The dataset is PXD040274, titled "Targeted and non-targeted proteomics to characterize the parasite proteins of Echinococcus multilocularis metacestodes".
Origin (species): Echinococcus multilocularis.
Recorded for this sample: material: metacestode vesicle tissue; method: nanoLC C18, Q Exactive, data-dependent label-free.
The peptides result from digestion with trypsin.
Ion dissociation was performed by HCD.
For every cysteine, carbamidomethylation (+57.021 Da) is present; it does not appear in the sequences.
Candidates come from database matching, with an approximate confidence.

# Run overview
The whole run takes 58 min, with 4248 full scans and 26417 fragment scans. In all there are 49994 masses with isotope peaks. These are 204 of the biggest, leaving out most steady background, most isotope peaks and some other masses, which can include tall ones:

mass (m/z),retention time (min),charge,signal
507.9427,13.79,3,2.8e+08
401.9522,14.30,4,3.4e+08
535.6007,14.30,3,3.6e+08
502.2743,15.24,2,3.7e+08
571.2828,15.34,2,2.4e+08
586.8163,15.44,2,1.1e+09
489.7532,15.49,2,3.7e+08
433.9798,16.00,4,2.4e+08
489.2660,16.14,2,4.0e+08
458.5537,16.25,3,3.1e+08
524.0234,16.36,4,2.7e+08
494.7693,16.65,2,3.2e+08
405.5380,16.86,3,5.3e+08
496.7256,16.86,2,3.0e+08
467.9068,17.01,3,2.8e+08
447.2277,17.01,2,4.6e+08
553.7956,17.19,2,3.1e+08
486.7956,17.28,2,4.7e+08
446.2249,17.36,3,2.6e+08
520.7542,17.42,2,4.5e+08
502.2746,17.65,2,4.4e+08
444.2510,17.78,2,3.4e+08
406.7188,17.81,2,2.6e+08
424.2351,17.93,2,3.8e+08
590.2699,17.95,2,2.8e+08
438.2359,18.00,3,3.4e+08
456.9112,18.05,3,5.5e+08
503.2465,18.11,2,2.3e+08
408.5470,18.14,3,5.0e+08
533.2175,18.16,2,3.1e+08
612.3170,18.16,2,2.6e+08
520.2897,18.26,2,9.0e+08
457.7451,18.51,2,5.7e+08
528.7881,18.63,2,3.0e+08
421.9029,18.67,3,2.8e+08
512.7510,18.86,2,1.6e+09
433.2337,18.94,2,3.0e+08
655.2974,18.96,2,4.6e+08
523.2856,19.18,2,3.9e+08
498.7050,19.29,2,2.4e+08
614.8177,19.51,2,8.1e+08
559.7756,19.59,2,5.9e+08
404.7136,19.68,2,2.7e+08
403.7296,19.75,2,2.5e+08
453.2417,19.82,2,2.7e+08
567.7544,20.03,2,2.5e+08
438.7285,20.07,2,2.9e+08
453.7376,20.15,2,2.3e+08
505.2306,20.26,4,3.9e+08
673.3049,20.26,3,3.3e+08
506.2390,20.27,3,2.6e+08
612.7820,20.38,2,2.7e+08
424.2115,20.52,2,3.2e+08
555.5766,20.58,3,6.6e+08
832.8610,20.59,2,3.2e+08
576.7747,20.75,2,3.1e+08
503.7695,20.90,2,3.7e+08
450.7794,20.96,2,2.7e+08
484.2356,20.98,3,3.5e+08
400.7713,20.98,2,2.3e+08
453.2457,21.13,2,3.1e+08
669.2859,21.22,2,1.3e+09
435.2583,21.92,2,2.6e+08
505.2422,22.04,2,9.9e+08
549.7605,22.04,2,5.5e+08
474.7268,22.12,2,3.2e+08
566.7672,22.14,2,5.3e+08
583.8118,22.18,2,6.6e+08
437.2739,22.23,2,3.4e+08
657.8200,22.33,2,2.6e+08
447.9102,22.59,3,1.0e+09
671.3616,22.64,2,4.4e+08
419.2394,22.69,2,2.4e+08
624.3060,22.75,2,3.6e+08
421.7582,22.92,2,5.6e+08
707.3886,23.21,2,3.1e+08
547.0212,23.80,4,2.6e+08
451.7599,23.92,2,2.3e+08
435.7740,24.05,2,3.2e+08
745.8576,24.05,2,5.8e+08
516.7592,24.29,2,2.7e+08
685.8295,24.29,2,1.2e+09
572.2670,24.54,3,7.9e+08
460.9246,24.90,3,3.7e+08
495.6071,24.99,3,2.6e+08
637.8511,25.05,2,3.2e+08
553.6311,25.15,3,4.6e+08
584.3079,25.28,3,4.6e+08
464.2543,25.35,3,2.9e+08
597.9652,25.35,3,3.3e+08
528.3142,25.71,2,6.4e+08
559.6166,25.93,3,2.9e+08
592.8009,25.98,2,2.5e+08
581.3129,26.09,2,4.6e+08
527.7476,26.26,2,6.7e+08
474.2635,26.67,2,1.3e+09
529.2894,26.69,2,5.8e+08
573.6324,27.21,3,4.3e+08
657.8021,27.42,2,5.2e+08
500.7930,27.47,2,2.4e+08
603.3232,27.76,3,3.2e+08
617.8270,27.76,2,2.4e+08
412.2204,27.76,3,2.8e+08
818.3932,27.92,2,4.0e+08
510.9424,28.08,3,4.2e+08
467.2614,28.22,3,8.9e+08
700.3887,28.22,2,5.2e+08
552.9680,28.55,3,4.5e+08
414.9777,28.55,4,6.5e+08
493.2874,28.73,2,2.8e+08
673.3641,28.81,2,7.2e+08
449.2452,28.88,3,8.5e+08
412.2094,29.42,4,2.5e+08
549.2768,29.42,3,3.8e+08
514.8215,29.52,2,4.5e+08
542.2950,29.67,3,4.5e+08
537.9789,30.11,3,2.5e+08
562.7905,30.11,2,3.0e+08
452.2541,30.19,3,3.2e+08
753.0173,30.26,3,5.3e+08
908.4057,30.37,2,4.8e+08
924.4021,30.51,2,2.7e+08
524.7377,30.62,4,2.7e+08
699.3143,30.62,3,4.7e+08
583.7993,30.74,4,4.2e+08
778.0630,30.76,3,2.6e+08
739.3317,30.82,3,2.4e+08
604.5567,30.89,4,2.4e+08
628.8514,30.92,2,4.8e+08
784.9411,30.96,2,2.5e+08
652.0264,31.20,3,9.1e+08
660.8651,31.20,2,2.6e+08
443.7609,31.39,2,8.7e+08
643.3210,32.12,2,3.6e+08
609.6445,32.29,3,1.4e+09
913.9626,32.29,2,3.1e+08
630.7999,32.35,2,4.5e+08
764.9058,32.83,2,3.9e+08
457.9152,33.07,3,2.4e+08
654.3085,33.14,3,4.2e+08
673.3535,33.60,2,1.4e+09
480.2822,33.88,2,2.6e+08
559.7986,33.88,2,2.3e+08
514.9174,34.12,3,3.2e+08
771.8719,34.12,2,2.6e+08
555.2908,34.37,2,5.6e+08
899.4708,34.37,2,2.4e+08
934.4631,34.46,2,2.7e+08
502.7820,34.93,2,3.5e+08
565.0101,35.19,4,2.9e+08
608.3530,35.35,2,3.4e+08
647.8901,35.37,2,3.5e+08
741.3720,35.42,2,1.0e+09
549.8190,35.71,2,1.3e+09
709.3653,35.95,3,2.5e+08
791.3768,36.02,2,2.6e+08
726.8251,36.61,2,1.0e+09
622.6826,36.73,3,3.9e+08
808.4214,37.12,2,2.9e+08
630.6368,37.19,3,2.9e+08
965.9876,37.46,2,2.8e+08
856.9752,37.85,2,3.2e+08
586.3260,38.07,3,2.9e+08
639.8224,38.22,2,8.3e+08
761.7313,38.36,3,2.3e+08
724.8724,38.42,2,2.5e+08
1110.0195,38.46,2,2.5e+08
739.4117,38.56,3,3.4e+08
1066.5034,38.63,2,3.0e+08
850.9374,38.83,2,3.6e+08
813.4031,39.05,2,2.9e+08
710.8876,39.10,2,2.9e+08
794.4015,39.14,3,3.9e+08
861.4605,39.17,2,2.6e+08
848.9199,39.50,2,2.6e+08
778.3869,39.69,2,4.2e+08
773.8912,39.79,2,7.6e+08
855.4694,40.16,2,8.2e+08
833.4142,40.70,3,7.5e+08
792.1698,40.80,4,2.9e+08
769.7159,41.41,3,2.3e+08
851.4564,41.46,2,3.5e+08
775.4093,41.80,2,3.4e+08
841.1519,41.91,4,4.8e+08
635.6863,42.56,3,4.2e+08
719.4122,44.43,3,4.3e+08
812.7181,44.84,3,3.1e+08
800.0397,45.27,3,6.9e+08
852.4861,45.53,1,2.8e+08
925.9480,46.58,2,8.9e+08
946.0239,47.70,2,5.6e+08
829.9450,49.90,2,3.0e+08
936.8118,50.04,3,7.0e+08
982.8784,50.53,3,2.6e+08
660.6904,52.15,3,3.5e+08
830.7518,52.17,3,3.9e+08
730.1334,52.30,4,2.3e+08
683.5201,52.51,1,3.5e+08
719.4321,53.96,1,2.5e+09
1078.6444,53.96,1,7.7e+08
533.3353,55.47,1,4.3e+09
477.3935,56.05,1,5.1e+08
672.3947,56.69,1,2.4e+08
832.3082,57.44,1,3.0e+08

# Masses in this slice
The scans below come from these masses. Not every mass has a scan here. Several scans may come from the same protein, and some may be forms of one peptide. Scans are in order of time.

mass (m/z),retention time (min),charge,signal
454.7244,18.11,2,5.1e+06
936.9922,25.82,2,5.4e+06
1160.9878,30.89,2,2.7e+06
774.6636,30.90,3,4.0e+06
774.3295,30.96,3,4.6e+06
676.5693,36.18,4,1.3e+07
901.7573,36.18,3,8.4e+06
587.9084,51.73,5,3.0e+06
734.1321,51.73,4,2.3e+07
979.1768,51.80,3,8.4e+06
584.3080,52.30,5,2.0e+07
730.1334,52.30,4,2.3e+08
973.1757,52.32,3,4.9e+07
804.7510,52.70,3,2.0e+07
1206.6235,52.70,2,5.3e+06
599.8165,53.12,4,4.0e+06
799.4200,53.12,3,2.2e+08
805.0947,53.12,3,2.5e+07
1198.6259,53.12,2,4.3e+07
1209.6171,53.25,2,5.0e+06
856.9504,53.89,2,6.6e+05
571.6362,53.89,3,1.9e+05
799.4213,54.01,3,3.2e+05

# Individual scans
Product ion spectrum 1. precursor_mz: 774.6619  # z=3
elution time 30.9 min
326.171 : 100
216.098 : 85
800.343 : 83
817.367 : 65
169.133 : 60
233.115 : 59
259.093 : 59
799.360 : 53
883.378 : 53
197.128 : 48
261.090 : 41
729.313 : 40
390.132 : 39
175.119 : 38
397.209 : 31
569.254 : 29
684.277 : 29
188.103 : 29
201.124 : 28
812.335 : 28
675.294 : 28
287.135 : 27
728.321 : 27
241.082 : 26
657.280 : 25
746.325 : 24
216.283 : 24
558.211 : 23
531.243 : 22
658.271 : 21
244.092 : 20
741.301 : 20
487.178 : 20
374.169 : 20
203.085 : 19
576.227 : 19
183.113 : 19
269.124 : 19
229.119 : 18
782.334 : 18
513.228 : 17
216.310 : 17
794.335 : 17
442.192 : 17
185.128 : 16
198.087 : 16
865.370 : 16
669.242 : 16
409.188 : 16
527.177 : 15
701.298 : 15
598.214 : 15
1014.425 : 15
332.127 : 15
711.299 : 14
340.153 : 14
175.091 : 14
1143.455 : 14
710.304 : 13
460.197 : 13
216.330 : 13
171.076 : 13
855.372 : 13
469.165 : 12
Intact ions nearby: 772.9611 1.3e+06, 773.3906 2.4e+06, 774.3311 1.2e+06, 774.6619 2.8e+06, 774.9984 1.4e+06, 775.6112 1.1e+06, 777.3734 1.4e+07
Best candidate: NTASSDVAAPVEAGDDGAAMEEVD at M+1
Reliability: 0.90
Source protein: Heat shock protein 90 (EmuJ_000008700, A0A087VWA8)
Fragment ions: 233.115 y2, 216.098 b2, 287.135 b3, 374.169 b4, 576.227 b6, 675.294 b7, 746.325 b8, 817.367 b9, 198.087 b2-H2O, 269.124 b3-H2O, 558.211 b6-H2O, 657.280 b7-H2O, 658.271 b7-NH3, 728.321 b8-H2O, 729.313 b8-NH3, 799.360 b9-H2O, 800.343 b9-NH3, 188.103 a2, 244.092 internal-AGD, 326.171 internal-PVE, 332.127 internal-AME, 390.132 internal-MEE, 397.209 internal-APVE, 569.254 internal-PVEAGD

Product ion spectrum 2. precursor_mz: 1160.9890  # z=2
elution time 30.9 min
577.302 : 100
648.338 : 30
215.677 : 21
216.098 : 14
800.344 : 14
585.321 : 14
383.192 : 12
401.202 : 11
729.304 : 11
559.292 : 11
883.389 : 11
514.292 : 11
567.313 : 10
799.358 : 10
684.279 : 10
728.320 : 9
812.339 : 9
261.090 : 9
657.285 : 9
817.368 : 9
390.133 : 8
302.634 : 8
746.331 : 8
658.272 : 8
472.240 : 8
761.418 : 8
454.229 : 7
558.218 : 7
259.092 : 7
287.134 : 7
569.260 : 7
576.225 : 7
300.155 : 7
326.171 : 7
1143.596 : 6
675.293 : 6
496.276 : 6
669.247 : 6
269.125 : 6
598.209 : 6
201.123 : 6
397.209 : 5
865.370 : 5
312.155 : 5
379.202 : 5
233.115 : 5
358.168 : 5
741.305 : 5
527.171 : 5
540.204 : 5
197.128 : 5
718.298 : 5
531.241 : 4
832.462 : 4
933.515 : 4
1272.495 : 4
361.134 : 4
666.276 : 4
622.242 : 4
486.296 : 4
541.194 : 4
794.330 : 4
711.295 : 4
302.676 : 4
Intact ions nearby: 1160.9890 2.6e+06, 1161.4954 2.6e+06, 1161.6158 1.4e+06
Best candidate: NTASSDVAAPVEAGDDGAAMEEVD
Reliability: 0.90
Source protein: Heat shock protein 90 (EmuJ_000008700, A0A087VWA8)
Fragment ions: 233.115 y2, 622.242 y5, 216.098 b2, 287.134 b3, 576.225 b6, 675.293 b7, 746.331 b8, 817.368 b9, 269.125 b3-H2O, 558.218 b6-H2O, 657.285 b7-H2O, 658.272 b7-NH3, 728.320 b8-H2O, 729.304 b8-NH3, 799.358 b9-H2O, 800.344 b9-NH3, 300.155 internal-VEA, 326.171 internal-PVE, 361.134 internal-ASSD, 390.133 internal-MEE, 397.209 internal-APVE, 454.229 internal-PVEAG, 569.260 internal-PVEAGD

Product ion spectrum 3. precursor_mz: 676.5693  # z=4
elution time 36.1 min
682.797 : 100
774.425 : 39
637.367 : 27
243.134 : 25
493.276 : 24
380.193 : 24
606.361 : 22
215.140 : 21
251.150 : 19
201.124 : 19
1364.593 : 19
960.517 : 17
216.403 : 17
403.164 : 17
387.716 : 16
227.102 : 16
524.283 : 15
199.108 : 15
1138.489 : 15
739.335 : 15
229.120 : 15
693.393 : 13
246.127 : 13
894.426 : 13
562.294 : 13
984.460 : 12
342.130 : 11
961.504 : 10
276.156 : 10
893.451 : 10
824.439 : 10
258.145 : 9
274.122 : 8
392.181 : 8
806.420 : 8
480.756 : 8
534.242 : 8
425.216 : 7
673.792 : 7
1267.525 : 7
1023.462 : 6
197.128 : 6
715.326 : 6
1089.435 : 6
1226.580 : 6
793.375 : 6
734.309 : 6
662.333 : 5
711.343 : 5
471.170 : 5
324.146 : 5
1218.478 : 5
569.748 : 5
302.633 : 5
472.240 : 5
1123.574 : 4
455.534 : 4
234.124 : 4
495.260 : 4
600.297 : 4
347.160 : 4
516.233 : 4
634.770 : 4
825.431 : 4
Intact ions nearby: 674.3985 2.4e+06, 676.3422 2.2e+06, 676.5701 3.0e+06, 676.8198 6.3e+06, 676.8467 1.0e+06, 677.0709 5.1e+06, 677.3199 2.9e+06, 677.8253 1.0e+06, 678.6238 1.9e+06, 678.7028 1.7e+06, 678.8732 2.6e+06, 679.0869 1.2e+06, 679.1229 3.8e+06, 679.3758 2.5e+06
Best candidate: IHELISMCLEIPEDETMKEEEK
Reliability: 0.99
Source protein: Heat shock protein 90 (EmuJ_000008700, A0A087VWA8)
Fragment ions: 276.156 y2, 534.242 y4, 662.333 y5, 793.375 y6, 894.426 y7, 1023.462 y8, 1138.489 y9, 569.748 y9++, 1267.525 y10, 1364.593 y11, 682.797 y11++, 455.534 y11+++, 739.335 y12++, 251.150 b2, 380.193 b3, 493.276 b4, 606.361 b5, 693.393 b6, 824.439 b7, 984.460 b8, 1226.580 b10, 258.145 y2-H2O, 516.233 y4-H2O, 673.792 y11-H2O++, 806.420 b7-H2O, 199.108 internal-PE-CO, 201.124 internal-IS, 215.140 internal-EL-CO, 227.102 internal-PE, 243.134 internal-EL, 246.127 internal-CL-CO, 274.122 internal-CL, 342.130 internal-PED, 403.164 internal-CLE, 471.170 internal-PEDE
Probably co-isolated: DLYWHLVYSR, 2+, precursor 676.34. Ions: 229.120 b2, 392.181 b3, 425.216 y3, 524.283 y4, 637.367 y5, 774.425 y6, 1123.574 y8

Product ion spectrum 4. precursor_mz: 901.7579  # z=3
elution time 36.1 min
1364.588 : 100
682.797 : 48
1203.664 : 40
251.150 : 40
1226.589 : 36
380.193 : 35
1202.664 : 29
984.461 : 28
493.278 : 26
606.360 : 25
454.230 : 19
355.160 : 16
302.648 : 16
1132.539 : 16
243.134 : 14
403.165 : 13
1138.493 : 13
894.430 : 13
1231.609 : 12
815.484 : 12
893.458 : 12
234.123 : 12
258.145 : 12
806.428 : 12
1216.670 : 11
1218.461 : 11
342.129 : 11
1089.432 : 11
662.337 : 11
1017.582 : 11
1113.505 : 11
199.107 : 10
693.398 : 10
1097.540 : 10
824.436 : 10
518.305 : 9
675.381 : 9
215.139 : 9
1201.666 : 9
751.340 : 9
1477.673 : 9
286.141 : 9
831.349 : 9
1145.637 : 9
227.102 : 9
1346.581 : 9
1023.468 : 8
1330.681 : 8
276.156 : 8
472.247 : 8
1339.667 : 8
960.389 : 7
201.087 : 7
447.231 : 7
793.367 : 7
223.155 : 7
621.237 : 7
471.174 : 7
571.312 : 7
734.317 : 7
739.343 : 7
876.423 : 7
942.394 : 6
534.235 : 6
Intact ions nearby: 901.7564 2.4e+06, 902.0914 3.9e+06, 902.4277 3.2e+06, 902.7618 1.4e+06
Same neutral mass as scan 3, in a different charge state and at about the same time. Recurring here: scan 3's y5, y6, y7, y8, y9, y11, y11++ and y12++.
Best candidate: IHELISMCLEIPEDETMKEEEK
Reliability: 0.99
Source protein: Heat shock protein 90 (EmuJ_000008700, A0A087VWA8)
Fragment ions: 276.156 y2, 534.235 y4, 662.337 y5, 793.367 y6, 894.430 y7, 1023.468 y8, 1138.493 y9, 1364.588 y11, 682.797 y11++, 1477.673 y12, 739.343 y12++, 251.150 b2, 380.193 b3, 493.278 b4, 606.360 b5, 693.398 b6, 824.436 b7, 984.461 b8, 1097.540 b9, 1226.589 b10, 1339.667 b11, 258.145 y2-H2O, 876.423 y7-H2O, 1346.581 y11-H2O, 675.381 b6-H2O, 806.428 b7-H2O, 223.155 a2, 199.107 internal-PE-CO, 215.139 internal-EL-CO, 227.102 internal-PE, 243.134 internal-EL, 342.129 internal-PED, 403.165 internal-CLE, 471.174 internal-PEDE
Probably co-isolated: EAIEAAAQTTPSLMVIR, 2+, precursor 900.98. Ions: 201.087 b2, 815.484 y7, 1017.582 y9, 1145.637 y10, 1216.670 y11

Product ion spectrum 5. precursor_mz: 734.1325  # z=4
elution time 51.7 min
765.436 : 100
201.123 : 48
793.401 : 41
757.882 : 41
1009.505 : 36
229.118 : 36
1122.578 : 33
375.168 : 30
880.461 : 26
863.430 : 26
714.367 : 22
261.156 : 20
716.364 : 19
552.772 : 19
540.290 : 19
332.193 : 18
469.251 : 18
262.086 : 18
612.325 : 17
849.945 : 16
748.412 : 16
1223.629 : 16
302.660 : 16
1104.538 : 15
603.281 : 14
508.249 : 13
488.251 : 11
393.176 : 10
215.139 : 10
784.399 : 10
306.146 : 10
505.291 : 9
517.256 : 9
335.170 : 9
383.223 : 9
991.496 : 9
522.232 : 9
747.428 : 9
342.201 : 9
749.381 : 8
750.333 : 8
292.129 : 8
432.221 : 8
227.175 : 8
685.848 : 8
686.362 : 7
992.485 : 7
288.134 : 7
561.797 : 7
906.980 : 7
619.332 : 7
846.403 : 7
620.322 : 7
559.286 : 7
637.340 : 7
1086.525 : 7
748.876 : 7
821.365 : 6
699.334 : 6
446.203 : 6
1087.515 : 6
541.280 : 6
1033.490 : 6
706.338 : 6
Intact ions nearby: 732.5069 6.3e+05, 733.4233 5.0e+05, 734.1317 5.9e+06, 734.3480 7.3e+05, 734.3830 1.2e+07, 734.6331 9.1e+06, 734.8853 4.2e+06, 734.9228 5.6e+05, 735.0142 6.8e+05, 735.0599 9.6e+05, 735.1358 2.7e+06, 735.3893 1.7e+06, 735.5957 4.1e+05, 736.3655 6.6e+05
Best candidate: DLINM(+15.99)LFSTALLASGFTLEDPKAHANK
Reliability: 0.99
Source protein: Heat shock protein 90 (EmuJ_000008700, A0A087VWA8)
Fragment ions: 261.156 y2, 332.193 y3, 469.251 y4, 540.290 y5, 765.436 y7, 383.223 y7++, 880.461 y8, 1009.505 y9, 1122.578 y10, 561.797 y10++, 1223.629 y11, 612.325 y11++, 685.848 y12++, 714.367 y13++, 757.882 y14++, 793.401 y15++, 849.945 y16++, 229.118 b2, 342.201 b3, 603.281 b5, 716.364 b6, 863.430 b7, 748.412 y7-NH3, 432.221 y8-NH3++, 991.496 y9-H2O, 992.485 y9-NH3, 748.876 y14-H2O++, 784.399 y15-H2O++, 699.334 b6-NH3, 846.403 b7-NH3, 1104.538 b10-H2O, 201.123 a2, 215.139 internal-TL, 227.175 internal-LI, 262.086 internal-NM(+15.99), 288.134 internal-GFT-H2O, 292.129 internal-SGF, 306.146 internal-GFT, 375.168 internal-INM(+15.99), 393.176 internal-SGFT, 488.251 internal-LINM(+15.99), 505.291 internal-PKAHA, 619.332 internal-PKAHAN, 749.381 y14-H2O++ isotope

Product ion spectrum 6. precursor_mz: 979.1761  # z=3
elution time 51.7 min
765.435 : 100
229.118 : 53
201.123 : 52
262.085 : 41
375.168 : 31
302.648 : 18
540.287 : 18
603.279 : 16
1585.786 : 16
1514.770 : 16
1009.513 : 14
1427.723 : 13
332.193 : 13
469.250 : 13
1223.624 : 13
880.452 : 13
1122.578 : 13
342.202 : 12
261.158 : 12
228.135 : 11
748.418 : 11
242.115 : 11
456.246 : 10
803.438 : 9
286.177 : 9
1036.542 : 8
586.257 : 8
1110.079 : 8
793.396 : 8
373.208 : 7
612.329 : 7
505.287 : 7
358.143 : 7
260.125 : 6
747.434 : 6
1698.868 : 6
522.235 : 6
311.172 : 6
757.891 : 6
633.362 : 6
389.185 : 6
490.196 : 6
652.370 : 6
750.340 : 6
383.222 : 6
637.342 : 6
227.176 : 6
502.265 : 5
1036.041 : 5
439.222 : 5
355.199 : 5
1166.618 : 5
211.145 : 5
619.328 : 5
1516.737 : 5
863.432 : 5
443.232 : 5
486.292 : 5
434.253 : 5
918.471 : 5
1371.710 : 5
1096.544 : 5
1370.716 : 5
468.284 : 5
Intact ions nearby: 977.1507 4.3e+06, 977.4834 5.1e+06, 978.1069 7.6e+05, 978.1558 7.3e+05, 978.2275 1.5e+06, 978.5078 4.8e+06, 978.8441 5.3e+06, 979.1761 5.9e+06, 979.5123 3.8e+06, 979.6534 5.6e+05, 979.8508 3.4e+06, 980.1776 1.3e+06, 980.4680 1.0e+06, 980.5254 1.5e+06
Best candidate: DLINM(+15.99)LFSTALLASGFTLEDPKAHANK at M+2
Reliability: 0.99
Source protein: Heat shock protein 90 (EmuJ_000008700, A0A087VWA8)
Fragment ions: 261.158 y2, 332.193 y3, 469.250 y4, 540.287 y5, 765.435 y7, 383.222 y7++, 880.452 y8, 1009.513 y9, 1122.578 y10, 1223.624 y11, 612.329 y11++, 1370.716 y12, 1427.723 y13, 1514.770 y14, 757.891 y14++, 1585.786 y15, 793.396 y15++, 1698.868 y16, 1036.041 y20++, 229.118 b2, 342.202 b3, 456.246 b4, 603.279 b5, 863.432 b7, 748.418 y7-NH3, 439.222 b4-NH3, 586.257 b5-NH3, 652.370 b6-CH4SO, 201.123 a2, 227.176 internal-LI, 228.135 internal-IN, 242.115 internal-STA-H2O, 260.125 internal-STA, 262.085 internal-NM(+15.99), 286.177 internal-TAL, 373.208 internal-STAL, 375.168 internal-INM(+15.99), 434.253 internal-PKAH, 505.287 internal-PKAHA, 522.235 internal-NM(+15.99)LF, 619.328 internal-PKAHAN, 1036.542 y20++ isotope, 1371.710 y12 isotope

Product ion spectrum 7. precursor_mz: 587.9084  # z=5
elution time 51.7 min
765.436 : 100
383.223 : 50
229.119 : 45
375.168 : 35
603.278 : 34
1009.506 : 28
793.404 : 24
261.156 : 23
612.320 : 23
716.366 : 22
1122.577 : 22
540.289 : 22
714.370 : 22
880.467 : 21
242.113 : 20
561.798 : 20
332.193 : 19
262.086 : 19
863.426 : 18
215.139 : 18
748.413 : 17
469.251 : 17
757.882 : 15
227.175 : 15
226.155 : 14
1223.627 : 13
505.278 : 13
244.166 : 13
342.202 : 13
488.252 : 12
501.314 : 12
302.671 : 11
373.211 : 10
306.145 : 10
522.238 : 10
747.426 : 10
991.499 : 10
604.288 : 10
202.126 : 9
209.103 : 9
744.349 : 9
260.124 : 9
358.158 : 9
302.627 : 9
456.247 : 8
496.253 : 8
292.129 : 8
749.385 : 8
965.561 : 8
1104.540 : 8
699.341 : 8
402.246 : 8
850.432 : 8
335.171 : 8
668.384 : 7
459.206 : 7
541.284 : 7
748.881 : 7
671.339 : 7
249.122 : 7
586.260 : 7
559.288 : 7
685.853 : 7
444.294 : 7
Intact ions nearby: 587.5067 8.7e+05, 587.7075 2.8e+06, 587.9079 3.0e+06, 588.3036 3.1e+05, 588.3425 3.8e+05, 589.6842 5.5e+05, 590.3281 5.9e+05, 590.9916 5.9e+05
Best candidate: DLINM(+15.99)LFSTALLASGFTLEDPKAHANK at M+2
Reliability: 0.99
Source protein: Heat shock protein 90 (EmuJ_000008700, A0A087VWA8)
Fragment ions: 261.156 y2, 332.193 y3, 469.251 y4, 540.289 y5, 668.384 y6, 765.436 y7, 383.223 y7++, 880.467 y8, 1009.506 y9, 1122.577 y10, 561.798 y10++, 1223.627 y11, 612.320 y11++, 685.853 y12++, 714.370 y13++, 757.882 y14++, 793.404 y15++, 229.119 b2, 342.202 b3, 456.247 b4, 603.278 b5, 716.366 b6, 863.426 b7, 748.413 y7-NH3, 991.499 y9-H2O, 496.253 y9-H2O++, 748.881 y14-H2O++, 586.260 b5-NH3, 699.341 b6-NH3, 1104.540 b10-H2O, 209.103 internal-AH, 215.139 internal-TL, 226.155 internal-PK, 227.175 internal-LI, 242.113 internal-STA-H2O, 249.122 internal-FT, 260.124 internal-STA, 262.086 internal-NM(+15.99), 292.129 internal-SGF, 306.145 internal-GFT, 375.168 internal-INM(+15.99), 459.206 internal-TLED, 488.252 internal-LINM(+15.99), 522.238 internal-NM(+15.99)LF, 749.385 y14-H2O++ isotope

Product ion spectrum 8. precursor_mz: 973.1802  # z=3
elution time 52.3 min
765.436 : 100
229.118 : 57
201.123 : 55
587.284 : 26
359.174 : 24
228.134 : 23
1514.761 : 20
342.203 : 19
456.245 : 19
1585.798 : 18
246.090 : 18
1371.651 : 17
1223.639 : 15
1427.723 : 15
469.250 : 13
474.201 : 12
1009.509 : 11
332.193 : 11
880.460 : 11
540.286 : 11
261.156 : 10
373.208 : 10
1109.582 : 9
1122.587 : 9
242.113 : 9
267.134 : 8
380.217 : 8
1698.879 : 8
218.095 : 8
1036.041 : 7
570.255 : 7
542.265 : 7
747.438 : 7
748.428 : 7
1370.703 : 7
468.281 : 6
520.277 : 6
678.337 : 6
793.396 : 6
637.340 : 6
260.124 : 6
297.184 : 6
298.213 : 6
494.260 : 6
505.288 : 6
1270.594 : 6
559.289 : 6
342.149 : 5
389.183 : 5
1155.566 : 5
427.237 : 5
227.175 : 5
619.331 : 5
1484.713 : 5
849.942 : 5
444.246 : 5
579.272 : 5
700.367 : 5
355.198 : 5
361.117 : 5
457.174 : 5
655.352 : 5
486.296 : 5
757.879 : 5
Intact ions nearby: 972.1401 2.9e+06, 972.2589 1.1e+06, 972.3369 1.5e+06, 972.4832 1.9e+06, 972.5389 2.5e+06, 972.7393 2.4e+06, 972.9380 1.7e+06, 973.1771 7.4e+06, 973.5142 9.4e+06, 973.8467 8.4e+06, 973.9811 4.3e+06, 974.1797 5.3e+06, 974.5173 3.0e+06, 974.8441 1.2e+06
Against scan 5, this peptide measures about 15.98 Da lighter. Shared peaks include scan 5's y7, y8, y9, y10, y11, y14++, y15++ and y16++. Moved by the same mass: scan 5's b6 to 700.367.
Best candidate: DLINMLFSTALLASGFTLEDPKAHANK
Reliability: 0.99
Source protein: Heat shock protein 90 (EmuJ_000008700, A0A087VWA8)
Fragment ions: 261.156 y2, 332.193 y3, 469.250 y4, 540.286 y5, 765.436 y7, 880.460 y8, 1009.509 y9, 1122.587 y10, 1223.639 y11, 1370.703 y12, 1427.723 y13, 1514.761 y14, 757.879 y14++, 1585.798 y15, 793.396 y15++, 1698.879 y16, 849.942 y16++, 1036.041 y20++, 1109.582 y21++, 229.118 b2, 342.203 b3, 456.245 b4, 587.284 b5, 700.367 b6, 570.255 b5-NH3, 201.123 a2, 559.289 a5, 218.095 internal-NM-CO, 227.175 internal-LI, 228.134 internal-IN, 242.113 internal-STA-H2O, 246.090 internal-NM, 260.124 internal-STA, 298.213 internal-ALL, 359.174 internal-INM, 373.208 internal-STAL, 505.288 internal-PKAHA, 619.331 internal-PKAHAN
Probably co-isolated: YGIQITDSQYVVLCMR, 2+, precursor 973.48. Ions: 579.272 y4, 678.337 y5, 1155.566 y9, 1270.594 y10, 1484.713 y12

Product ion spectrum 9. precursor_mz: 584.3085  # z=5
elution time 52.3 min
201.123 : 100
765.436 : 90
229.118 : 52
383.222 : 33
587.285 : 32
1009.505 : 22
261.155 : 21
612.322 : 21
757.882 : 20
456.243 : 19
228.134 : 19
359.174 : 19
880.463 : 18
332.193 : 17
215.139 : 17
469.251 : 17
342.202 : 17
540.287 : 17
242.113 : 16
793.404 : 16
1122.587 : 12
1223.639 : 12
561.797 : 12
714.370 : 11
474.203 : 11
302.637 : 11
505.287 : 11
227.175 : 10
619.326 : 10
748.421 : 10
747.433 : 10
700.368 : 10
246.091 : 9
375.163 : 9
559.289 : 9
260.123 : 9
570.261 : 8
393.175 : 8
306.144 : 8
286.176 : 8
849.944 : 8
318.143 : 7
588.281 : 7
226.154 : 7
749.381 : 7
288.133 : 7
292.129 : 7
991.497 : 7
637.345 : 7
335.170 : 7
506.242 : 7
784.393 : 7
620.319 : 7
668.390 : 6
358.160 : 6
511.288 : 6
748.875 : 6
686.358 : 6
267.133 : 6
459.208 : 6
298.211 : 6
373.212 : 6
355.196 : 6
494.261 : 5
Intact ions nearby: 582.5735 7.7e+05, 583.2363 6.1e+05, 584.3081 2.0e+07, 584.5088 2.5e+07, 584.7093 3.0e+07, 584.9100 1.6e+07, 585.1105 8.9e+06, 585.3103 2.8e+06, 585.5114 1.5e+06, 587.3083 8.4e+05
Same neutral mass as scan 8, at another charge and at about the same time. Recurring here: that scan's y7, y8, y9, y10, y11, y14++, y15++ and y16++.
Best candidate: DLINMLFSTALLASGFTLEDPKAHANK
Reliability: 0.99
Source protein: Heat shock protein 90 (EmuJ_000008700, A0A087VWA8)
Fragment ions: 261.155 y2, 332.193 y3, 469.251 y4, 540.287 y5, 668.390 y6, 765.436 y7, 383.222 y7++, 880.463 y8, 1009.505 y9, 1122.587 y10, 561.797 y10++, 1223.639 y11, 612.322 y11++, 714.370 y13++, 757.882 y14++, 793.404 y15++, 849.944 y16++, 229.118 b2, 342.202 b3, 456.243 b4, 587.285 b5, 700.368 b6, 991.497 y9-H2O, 748.875 y14-H2O++, 784.393 y15-H2O++, 570.261 b5-NH3, 201.123 a2, 559.289 a5, 215.139 internal-TL, 226.154 internal-PK, 227.175 internal-LI, 228.134 internal-IN, 242.113 internal-STA-H2O, 246.091 internal-NM, 260.123 internal-STA, 286.176 internal-TAL, 288.133 internal-GFT-H2O, 292.129 internal-SGF, 298.211 internal-ALL, 306.144 internal-GFT, 358.160 internal-LED, 359.174 internal-INM, 393.175 internal-SGFT, 459.208 internal-TLED, 505.287 internal-PKAHA, 506.242 internal-NMLF, 619.326 internal-PKAHAN, 749.381 y14-H2O++ isotope

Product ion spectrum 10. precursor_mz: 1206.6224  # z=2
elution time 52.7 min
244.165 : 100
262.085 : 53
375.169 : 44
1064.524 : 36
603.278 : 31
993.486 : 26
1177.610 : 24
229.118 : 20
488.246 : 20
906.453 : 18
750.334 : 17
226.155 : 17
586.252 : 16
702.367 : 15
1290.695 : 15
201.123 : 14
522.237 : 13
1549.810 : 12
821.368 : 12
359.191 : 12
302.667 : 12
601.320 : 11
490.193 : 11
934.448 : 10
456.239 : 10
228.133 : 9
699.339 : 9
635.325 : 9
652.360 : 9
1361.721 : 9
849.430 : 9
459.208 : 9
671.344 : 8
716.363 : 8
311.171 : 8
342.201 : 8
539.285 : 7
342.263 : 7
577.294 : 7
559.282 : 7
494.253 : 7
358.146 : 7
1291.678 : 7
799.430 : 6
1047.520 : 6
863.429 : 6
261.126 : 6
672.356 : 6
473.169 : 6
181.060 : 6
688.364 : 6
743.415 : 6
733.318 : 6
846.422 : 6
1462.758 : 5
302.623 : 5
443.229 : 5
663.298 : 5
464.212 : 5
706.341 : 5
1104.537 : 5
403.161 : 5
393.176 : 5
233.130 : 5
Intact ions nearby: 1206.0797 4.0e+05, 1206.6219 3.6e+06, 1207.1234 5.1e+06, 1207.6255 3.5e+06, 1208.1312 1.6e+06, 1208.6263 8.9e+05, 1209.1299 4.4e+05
Against scan 5, the neutral mass is about 521.27 Da lighter. The peaks in common include that scan's b2, b3, b5, b6 and b7. Shifted by that mass: scan 5's y7 to 244.165 (y2 here), y8 to 359.191 (y3 here), y10 to 601.320 (y5 here), y11 to 702.367 (y6 here).
Best candidate: DLINM(+15.99)LFSTALLASGFTLEDPK
Reliability: 0.99
Source protein: Heat shock protein 90 (EmuJ_000008700, A0A087VWA8)
Fragment ions: 244.165 y2, 359.191 y3, 601.320 y5, 702.367 y6, 849.430 y7, 906.453 y8, 993.486 y9, 1064.524 y10, 1177.610 y11, 1290.695 y12, 1361.721 y13, 1462.758 y14, 1549.810 y15, 229.118 b2, 342.201 b3, 456.239 b4, 603.278 b5, 716.363 b6, 863.429 b7, 226.155 y2-H2O, 672.356 y13-H2O++, 586.252 b5-NH3, 652.360 b6-CH4SO, 699.339 b6-NH3, 799.430 b7-CH4SO, 1104.537 b10-H2O, 201.123 a2, 688.364 a6, 228.133 internal-IN, 233.130 internal-M(+15.99)L-CO, 261.126 internal-M(+15.99)L, 262.085 internal-NM(+15.99), 375.169 internal-INM(+15.99), 393.176 internal-SGFT, 459.208 internal-TLED, 522.237 internal-NM(+15.99)LF

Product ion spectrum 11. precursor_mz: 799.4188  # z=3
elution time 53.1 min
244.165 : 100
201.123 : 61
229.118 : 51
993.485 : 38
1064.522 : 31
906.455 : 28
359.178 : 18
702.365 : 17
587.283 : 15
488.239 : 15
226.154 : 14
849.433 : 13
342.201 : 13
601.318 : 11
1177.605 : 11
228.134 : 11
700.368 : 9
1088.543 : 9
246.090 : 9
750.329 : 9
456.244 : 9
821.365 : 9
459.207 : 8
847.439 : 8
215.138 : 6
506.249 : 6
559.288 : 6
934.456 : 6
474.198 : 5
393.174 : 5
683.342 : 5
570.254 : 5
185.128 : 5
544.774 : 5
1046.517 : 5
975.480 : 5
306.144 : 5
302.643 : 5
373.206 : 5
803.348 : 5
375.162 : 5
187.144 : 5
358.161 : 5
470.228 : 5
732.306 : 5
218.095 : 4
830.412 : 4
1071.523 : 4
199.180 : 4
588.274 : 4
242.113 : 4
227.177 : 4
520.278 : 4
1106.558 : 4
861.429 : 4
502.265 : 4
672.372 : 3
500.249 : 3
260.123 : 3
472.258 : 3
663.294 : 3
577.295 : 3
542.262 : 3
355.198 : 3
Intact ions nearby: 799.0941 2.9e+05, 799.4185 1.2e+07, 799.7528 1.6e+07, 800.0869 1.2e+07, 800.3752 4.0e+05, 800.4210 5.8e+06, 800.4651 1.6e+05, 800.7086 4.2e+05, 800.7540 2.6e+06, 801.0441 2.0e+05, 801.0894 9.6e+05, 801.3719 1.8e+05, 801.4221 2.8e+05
Against scan 10, the neutral mass is about 16.00 Da lighter. Recurring here: that scan's y2, y5, y6, y7, y8, y9, y10 and y11. Shifted by that mass: scan 10's b5 to 587.283, b6 to 700.368, b7 to 847.439.
Best candidate: DLINMLFSTALLASGFTLEDPK
Reliability: 0.95
Source protein: Heat shock protein 90 (EmuJ_000008700, A0A087VWA8)
Fragment ions: 244.165 y2, 488.239 y4, 601.318 y5, 702.365 y6, 849.433 y7, 906.455 y8, 993.485 y9, 1064.522 y10, 1177.605 y11, 229.118 b2, 342.201 b3, 456.244 b4, 587.283 b5, 700.368 b6, 847.439 b7, 1106.558 b10, 226.154 y2-H2O, 470.228 y4-H2O, 975.480 y9-H2O, 1046.517 y10-H2O, 570.254 b5-NH3, 683.342 b6-NH3, 830.412 b7-NH3, 1088.543 b10-H2O, 201.123 a2, 559.288 a5, 672.372 a6, 185.128 internal-AL, 187.144 internal-TL-CO, 199.180 internal-LI-CO, 215.138 internal-TL, 218.095 internal-NM-CO, 227.177 internal-LI, 228.134 internal-IN, 242.113 internal-STA-H2O, 246.090 internal-NM, 260.123 internal-STA, 306.144 internal-GFT, 358.161 internal-LED, 373.206 internal-STAL, 393.174 internal-SGFT, 459.207 internal-TLED, 472.258 internal-LINM

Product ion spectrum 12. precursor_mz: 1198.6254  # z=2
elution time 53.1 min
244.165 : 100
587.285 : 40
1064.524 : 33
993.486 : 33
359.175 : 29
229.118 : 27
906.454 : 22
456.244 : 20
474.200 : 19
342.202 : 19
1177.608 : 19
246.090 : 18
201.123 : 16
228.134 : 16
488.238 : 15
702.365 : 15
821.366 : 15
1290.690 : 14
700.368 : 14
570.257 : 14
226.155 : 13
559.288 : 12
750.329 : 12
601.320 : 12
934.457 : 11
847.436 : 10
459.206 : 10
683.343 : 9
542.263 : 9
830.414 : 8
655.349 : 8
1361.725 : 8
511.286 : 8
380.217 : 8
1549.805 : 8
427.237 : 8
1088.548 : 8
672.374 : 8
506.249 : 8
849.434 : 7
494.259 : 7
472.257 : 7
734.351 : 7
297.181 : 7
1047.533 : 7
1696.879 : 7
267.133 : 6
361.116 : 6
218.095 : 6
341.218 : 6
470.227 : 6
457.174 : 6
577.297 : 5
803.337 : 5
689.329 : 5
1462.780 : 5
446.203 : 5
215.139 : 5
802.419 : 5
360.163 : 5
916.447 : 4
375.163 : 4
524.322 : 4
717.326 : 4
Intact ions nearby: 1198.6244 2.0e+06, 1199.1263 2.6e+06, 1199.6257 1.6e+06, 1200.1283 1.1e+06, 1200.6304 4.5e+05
Same neutral mass as scan 11, in a different charge state and at about the same time. Recurring here: scan 11's y4, y5, y6, y7, y8, y9, y10 and y11.
Best candidate: DLINMLFSTALLASGFTLEDPK
Reliability: 0.99
Source protein: Heat shock protein 90 (EmuJ_000008700, A0A087VWA8)
Fragment ions: 244.165 y2, 488.238 y4, 601.320 y5, 702.365 y6, 849.434 y7, 906.454 y8, 993.486 y9, 1064.524 y10, 1177.608 y11, 1290.690 y12, 1361.725 y13, 1462.780 y14, 1549.805 y15, 1696.879 y16, 229.118 b2, 342.202 b3, 456.244 b4, 587.285 b5, 700.368 b6, 847.436 b7, 226.155 y2-H2O, 470.227 y4-H2O, 570.257 b5-NH3, 683.343 b6-NH3, 830.414 b7-NH3, 1088.548 b10-H2O, 201.123 a2, 559.288 a5, 672.374 a6, 215.139 internal-TL, 218.095 internal-NM-CO, 228.134 internal-IN, 246.090 internal-NM, 341.218 internal-LIN, 359.175 internal-INM, 459.206 internal-TLED, 472.257 internal-LINM

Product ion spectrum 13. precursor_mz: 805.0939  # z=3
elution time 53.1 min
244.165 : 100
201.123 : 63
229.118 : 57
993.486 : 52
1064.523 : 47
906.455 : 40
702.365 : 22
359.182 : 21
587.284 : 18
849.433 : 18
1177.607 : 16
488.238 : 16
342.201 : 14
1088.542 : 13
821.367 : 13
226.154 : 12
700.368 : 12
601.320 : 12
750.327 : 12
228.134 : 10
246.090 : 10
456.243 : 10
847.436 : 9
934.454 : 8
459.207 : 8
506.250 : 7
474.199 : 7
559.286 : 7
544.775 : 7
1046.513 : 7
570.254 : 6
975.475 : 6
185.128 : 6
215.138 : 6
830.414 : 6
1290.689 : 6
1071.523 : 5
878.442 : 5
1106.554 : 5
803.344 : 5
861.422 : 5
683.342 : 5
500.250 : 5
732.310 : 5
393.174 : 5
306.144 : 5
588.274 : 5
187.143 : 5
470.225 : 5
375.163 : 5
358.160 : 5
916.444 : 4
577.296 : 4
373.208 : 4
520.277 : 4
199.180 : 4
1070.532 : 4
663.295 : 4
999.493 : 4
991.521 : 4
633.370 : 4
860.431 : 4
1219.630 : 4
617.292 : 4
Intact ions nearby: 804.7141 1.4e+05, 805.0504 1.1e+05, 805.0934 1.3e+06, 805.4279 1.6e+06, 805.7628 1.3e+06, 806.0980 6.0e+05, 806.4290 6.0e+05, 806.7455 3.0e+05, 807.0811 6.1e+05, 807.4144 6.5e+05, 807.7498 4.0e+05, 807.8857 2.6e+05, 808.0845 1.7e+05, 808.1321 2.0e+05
Best candidate: DLINM(+15.99)LFSTALLASGFTLEDPK at M+1
Reliability: 0.90
Source protein: Heat shock protein 90 (EmuJ_000008700, A0A087VWA8)
Fragment ions: 244.165 y2, 488.238 y4, 601.320 y5, 702.365 y6, 849.433 y7, 906.455 y8, 993.486 y9, 1064.523 y10, 1177.607 y11, 1290.689 y12, 229.118 b2, 342.201 b3, 456.243 b4, 226.154 y2-H2O, 470.225 y4-H2O, 975.475 y9-H2O, 1046.513 y10-H2O, 201.123 a2, 185.128 internal-AL, 187.143 internal-TL-CO, 215.138 internal-TL, 228.134 internal-IN, 306.144 internal-GFT, 358.160 internal-LED, 373.208 internal-STAL, 393.174 internal-SGFT, 459.207 internal-TLED

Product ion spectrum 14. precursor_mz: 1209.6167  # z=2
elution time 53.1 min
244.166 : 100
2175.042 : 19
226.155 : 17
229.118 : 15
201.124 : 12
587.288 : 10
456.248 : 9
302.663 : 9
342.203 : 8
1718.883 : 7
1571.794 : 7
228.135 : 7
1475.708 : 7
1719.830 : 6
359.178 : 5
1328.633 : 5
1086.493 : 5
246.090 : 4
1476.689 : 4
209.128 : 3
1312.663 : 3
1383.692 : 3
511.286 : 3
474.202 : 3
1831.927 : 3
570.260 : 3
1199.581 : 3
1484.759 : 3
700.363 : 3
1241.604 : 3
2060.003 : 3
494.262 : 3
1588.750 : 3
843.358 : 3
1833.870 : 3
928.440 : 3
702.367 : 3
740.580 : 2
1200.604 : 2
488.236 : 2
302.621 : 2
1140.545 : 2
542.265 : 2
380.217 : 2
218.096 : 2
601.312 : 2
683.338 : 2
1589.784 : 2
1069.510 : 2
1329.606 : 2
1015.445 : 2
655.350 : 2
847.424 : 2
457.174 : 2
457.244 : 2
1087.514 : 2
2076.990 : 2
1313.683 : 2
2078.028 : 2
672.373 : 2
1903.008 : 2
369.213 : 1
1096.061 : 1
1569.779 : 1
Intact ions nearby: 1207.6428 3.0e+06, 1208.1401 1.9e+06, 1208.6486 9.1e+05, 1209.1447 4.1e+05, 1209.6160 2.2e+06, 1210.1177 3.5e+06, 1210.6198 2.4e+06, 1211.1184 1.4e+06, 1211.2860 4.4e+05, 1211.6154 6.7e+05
Best candidate: unassigned

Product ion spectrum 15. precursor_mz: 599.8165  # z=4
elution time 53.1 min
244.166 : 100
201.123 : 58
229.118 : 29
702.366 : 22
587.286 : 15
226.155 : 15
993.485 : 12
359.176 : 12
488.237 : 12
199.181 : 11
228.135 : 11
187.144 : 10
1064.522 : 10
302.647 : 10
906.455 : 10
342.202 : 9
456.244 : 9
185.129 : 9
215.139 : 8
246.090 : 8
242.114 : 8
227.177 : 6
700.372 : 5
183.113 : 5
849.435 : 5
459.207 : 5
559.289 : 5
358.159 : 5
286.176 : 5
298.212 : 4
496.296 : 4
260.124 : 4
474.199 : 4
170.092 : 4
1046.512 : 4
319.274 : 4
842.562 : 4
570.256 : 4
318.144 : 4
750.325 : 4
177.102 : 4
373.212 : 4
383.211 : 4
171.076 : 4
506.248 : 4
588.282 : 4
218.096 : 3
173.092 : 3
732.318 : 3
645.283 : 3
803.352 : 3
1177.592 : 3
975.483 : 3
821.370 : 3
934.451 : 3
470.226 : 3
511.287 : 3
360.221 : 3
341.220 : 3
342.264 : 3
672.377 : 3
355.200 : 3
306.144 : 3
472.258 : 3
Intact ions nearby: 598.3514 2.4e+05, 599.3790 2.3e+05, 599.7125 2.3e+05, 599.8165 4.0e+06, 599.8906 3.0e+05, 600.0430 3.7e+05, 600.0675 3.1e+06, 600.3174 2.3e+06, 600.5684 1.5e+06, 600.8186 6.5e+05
Same neutral mass as scan 12, at another charge and at about the same time. Shared peaks include scan 12's b6, y2, y4, y6, y7, y8, y9 and y10.
Best candidate: DLINMLFSTALLASGFTLEDPK
Reliability: 0.99
Source protein: Heat shock protein 90 (EmuJ_000008700, A0A087VWA8)
Fragment ions: 244.166 y2, 488.237 y4, 702.366 y6, 849.435 y7, 906.455 y8, 993.485 y9, 1064.522 y10, 229.118 b2, 342.202 b3, 456.244 b4, 587.286 b5, 700.372 b6, 226.155 y2-H2O, 470.226 y4-H2O, 975.483 y9-H2O, 1046.512 y10-H2O, 570.256 b5-NH3, 201.123 a2, 559.289 a5, 672.377 a6, 173.092 internal-TA, 185.129 internal-AL, 187.144 internal-TL-CO, 199.181 internal-LI-CO, 215.139 internal-TL, 218.096 internal-NM-CO, 227.177 internal-LI, 228.135 internal-IN, 242.114 internal-STA-H2O, 246.090 internal-NM, 260.124 internal-STA, 286.176 internal-TAL, 298.212 internal-ALL, 306.144 internal-GFT, 341.220 internal-LIN, 358.159 internal-LED, 359.176 internal-INM, 459.207 internal-TLED, 472.258 internal-LINM

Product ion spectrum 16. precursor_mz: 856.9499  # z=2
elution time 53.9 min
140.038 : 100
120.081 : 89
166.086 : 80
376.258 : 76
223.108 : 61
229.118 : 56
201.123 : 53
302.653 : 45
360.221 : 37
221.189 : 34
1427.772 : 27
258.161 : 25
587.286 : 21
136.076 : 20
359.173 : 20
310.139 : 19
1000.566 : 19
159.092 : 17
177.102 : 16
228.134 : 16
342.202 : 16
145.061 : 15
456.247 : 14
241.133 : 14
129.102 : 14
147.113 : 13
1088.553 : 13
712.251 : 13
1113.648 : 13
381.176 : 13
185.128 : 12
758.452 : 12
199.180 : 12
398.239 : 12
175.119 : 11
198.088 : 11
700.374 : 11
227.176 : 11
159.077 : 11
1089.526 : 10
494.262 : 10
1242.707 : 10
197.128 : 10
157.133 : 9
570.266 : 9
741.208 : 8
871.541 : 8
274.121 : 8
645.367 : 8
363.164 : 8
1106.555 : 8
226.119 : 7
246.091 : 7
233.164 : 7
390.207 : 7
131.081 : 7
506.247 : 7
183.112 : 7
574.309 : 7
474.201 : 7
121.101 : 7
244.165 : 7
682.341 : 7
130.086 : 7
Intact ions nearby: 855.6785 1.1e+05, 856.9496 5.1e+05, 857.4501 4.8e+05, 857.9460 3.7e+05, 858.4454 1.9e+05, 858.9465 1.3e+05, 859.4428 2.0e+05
Against scan 11, the neutral mass is about 683.35 Da lighter. Shared peaks include scan 11's b2, b3, b4, b5, b6 and b10. Moved by the same mass: scan 11's y7 to 166.086 (y1 here), y8 to 223.108 (y2 here), y9 to 310.139 (y3 here), y10 to 381.176 (y4 here), y11 to 494.262 (y5 here).
Best candidate: DLINMLFSTALLASGF
Reliability: 0.99
Source protein: Heat shock protein 90 (EmuJ_000008700, A0A087VWA8)
Fragment ions: 166.086 y1, 223.108 y2, 310.139 y3, 381.176 y4, 494.262 y5, 229.118 b2, 342.202 b3, 456.247 b4, 587.286 b5, 700.374 b6, 1106.555 b10, 363.164 y4-H2O, 570.266 b5-NH3, 1088.553 b10-H2O, 1089.526 b10-NH3, 201.123 a2, 359.173 internal-INM, 506.247 internal-NMLF, 120.081 Imm-F

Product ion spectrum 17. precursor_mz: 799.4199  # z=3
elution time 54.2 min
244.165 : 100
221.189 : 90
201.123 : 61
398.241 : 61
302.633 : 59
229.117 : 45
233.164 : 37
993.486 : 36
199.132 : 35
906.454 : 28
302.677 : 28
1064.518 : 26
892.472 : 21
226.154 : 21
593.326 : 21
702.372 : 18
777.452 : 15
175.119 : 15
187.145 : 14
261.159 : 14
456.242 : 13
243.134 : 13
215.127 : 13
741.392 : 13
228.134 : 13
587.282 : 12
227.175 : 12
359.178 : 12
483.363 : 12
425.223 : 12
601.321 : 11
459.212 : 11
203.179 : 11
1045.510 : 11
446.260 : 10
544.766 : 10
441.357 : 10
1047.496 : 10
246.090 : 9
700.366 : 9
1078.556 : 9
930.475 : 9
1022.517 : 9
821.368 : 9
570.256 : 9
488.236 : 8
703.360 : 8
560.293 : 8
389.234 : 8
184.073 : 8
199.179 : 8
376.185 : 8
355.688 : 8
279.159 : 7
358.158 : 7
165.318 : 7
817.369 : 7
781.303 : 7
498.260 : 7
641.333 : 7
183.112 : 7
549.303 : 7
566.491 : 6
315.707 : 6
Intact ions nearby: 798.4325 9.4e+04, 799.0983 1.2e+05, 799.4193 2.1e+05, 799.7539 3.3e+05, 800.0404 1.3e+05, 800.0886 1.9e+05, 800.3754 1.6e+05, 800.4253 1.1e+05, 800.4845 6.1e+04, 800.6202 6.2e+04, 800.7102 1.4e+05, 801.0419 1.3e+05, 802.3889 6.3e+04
Same neutral mass as scan 15, in a different charge state. Shared peaks include scan 15's b5, b6, y2, y4, y6, y8, y9 and y10.
Best candidate: DLINMLFSTALLASGFTLEDPK
Reliability: 0.99
Source protein: Heat shock protein 90 (EmuJ_000008700, A0A087VWA8)
Fragment ions: 244.165 y2, 488.236 y4, 601.321 y5, 702.372 y6, 425.223 y7++, 906.454 y8, 993.486 y9, 1064.518 y10, 229.117 b2, 456.242 b4, 587.282 b5, 700.366 b6, 226.154 y2-H2O, 1047.496 y10-NH3, 570.256 b5-NH3, 201.123 a2, 358.158 internal-LED

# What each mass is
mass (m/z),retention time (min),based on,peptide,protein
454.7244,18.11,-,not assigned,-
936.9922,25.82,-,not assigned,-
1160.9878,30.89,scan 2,NTASSDVAAPVEAGDDGAAMEEVD,Heat shock protein 90 (A0A087VWA8)
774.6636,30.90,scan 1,NTASSDVAAPVEAGDDGAAMEEVD at M+1,Heat shock protein 90 (A0A087VWA8)
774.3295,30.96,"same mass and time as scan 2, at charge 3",NTASSDVAAPVEAGDDGAAMEEVD,Heat shock protein 90 (A0A087VWA8)
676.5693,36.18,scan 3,IHELISMCLEIPEDETMKEEEK,Heat shock protein 90 (A0A087VWA8)
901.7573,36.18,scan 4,IHELISMCLEIPEDETMKEEEK,Heat shock protein 90 (A0A087VWA8)
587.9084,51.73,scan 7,DLINM(+15.99)LFSTALLASGFTLEDPKAHANK at M+2,Heat shock protein 90 (A0A087VWA8)
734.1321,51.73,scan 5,DLINM(+15.99)LFSTALLASGFTLEDPKAHANK,Heat shock protein 90 (A0A087VWA8)
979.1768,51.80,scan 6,DLINM(+15.99)LFSTALLASGFTLEDPKAHANK at M+2,Heat shock protein 90 (A0A087VWA8)
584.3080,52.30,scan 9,DLINMLFSTALLASGFTLEDPKAHANK,Heat shock protein 90 (A0A087VWA8)
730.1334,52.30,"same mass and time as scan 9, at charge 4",DLINMLFSTALLASGFTLEDPKAHANK,Heat shock protein 90 (A0A087VWA8)
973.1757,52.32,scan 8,DLINMLFSTALLASGFTLEDPKAHANK,Heat shock protein 90 (A0A087VWA8)
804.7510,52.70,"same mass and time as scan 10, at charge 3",DLINM(+15.99)LFSTALLASGFTLEDPK,Heat shock protein 90 (A0A087VWA8)
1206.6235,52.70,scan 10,DLINM(+15.99)LFSTALLASGFTLEDPK,Heat shock protein 90 (A0A087VWA8)
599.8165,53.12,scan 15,DLINMLFSTALLASGFTLEDPK,Heat shock protein 90 (A0A087VWA8)
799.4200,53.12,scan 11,DLINMLFSTALLASGFTLEDPK,Heat shock protein 90 (A0A087VWA8)
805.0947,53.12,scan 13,DLINM(+15.99)LFSTALLASGFTLEDPK at M+1,Heat shock protein 90 (A0A087VWA8)
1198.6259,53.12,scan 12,DLINMLFSTALLASGFTLEDPK,Heat shock protein 90 (A0A087VWA8)
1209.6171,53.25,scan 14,not assigned,-
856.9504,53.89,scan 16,DLINMLFSTALLASGF,Heat shock protein 90 (A0A087VWA8)
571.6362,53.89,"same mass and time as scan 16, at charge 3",DLINMLFSTALLASGF,Heat shock protein 90 (A0A087VWA8)
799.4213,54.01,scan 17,DLINMLFSTALLASGFTLEDPK,Heat shock protein 90 (A0A087VWA8)

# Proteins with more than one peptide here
- Scans 1, 2, 3, 4, 5, 6, 7, 8, 9, 10, 11, 12, 13, 15, 16 and 17: 5 peptides of Heat shock protein 90 (EmuJ_000008700, A0A087VWA8). These scans cover residues 142-214 of its 214 residues.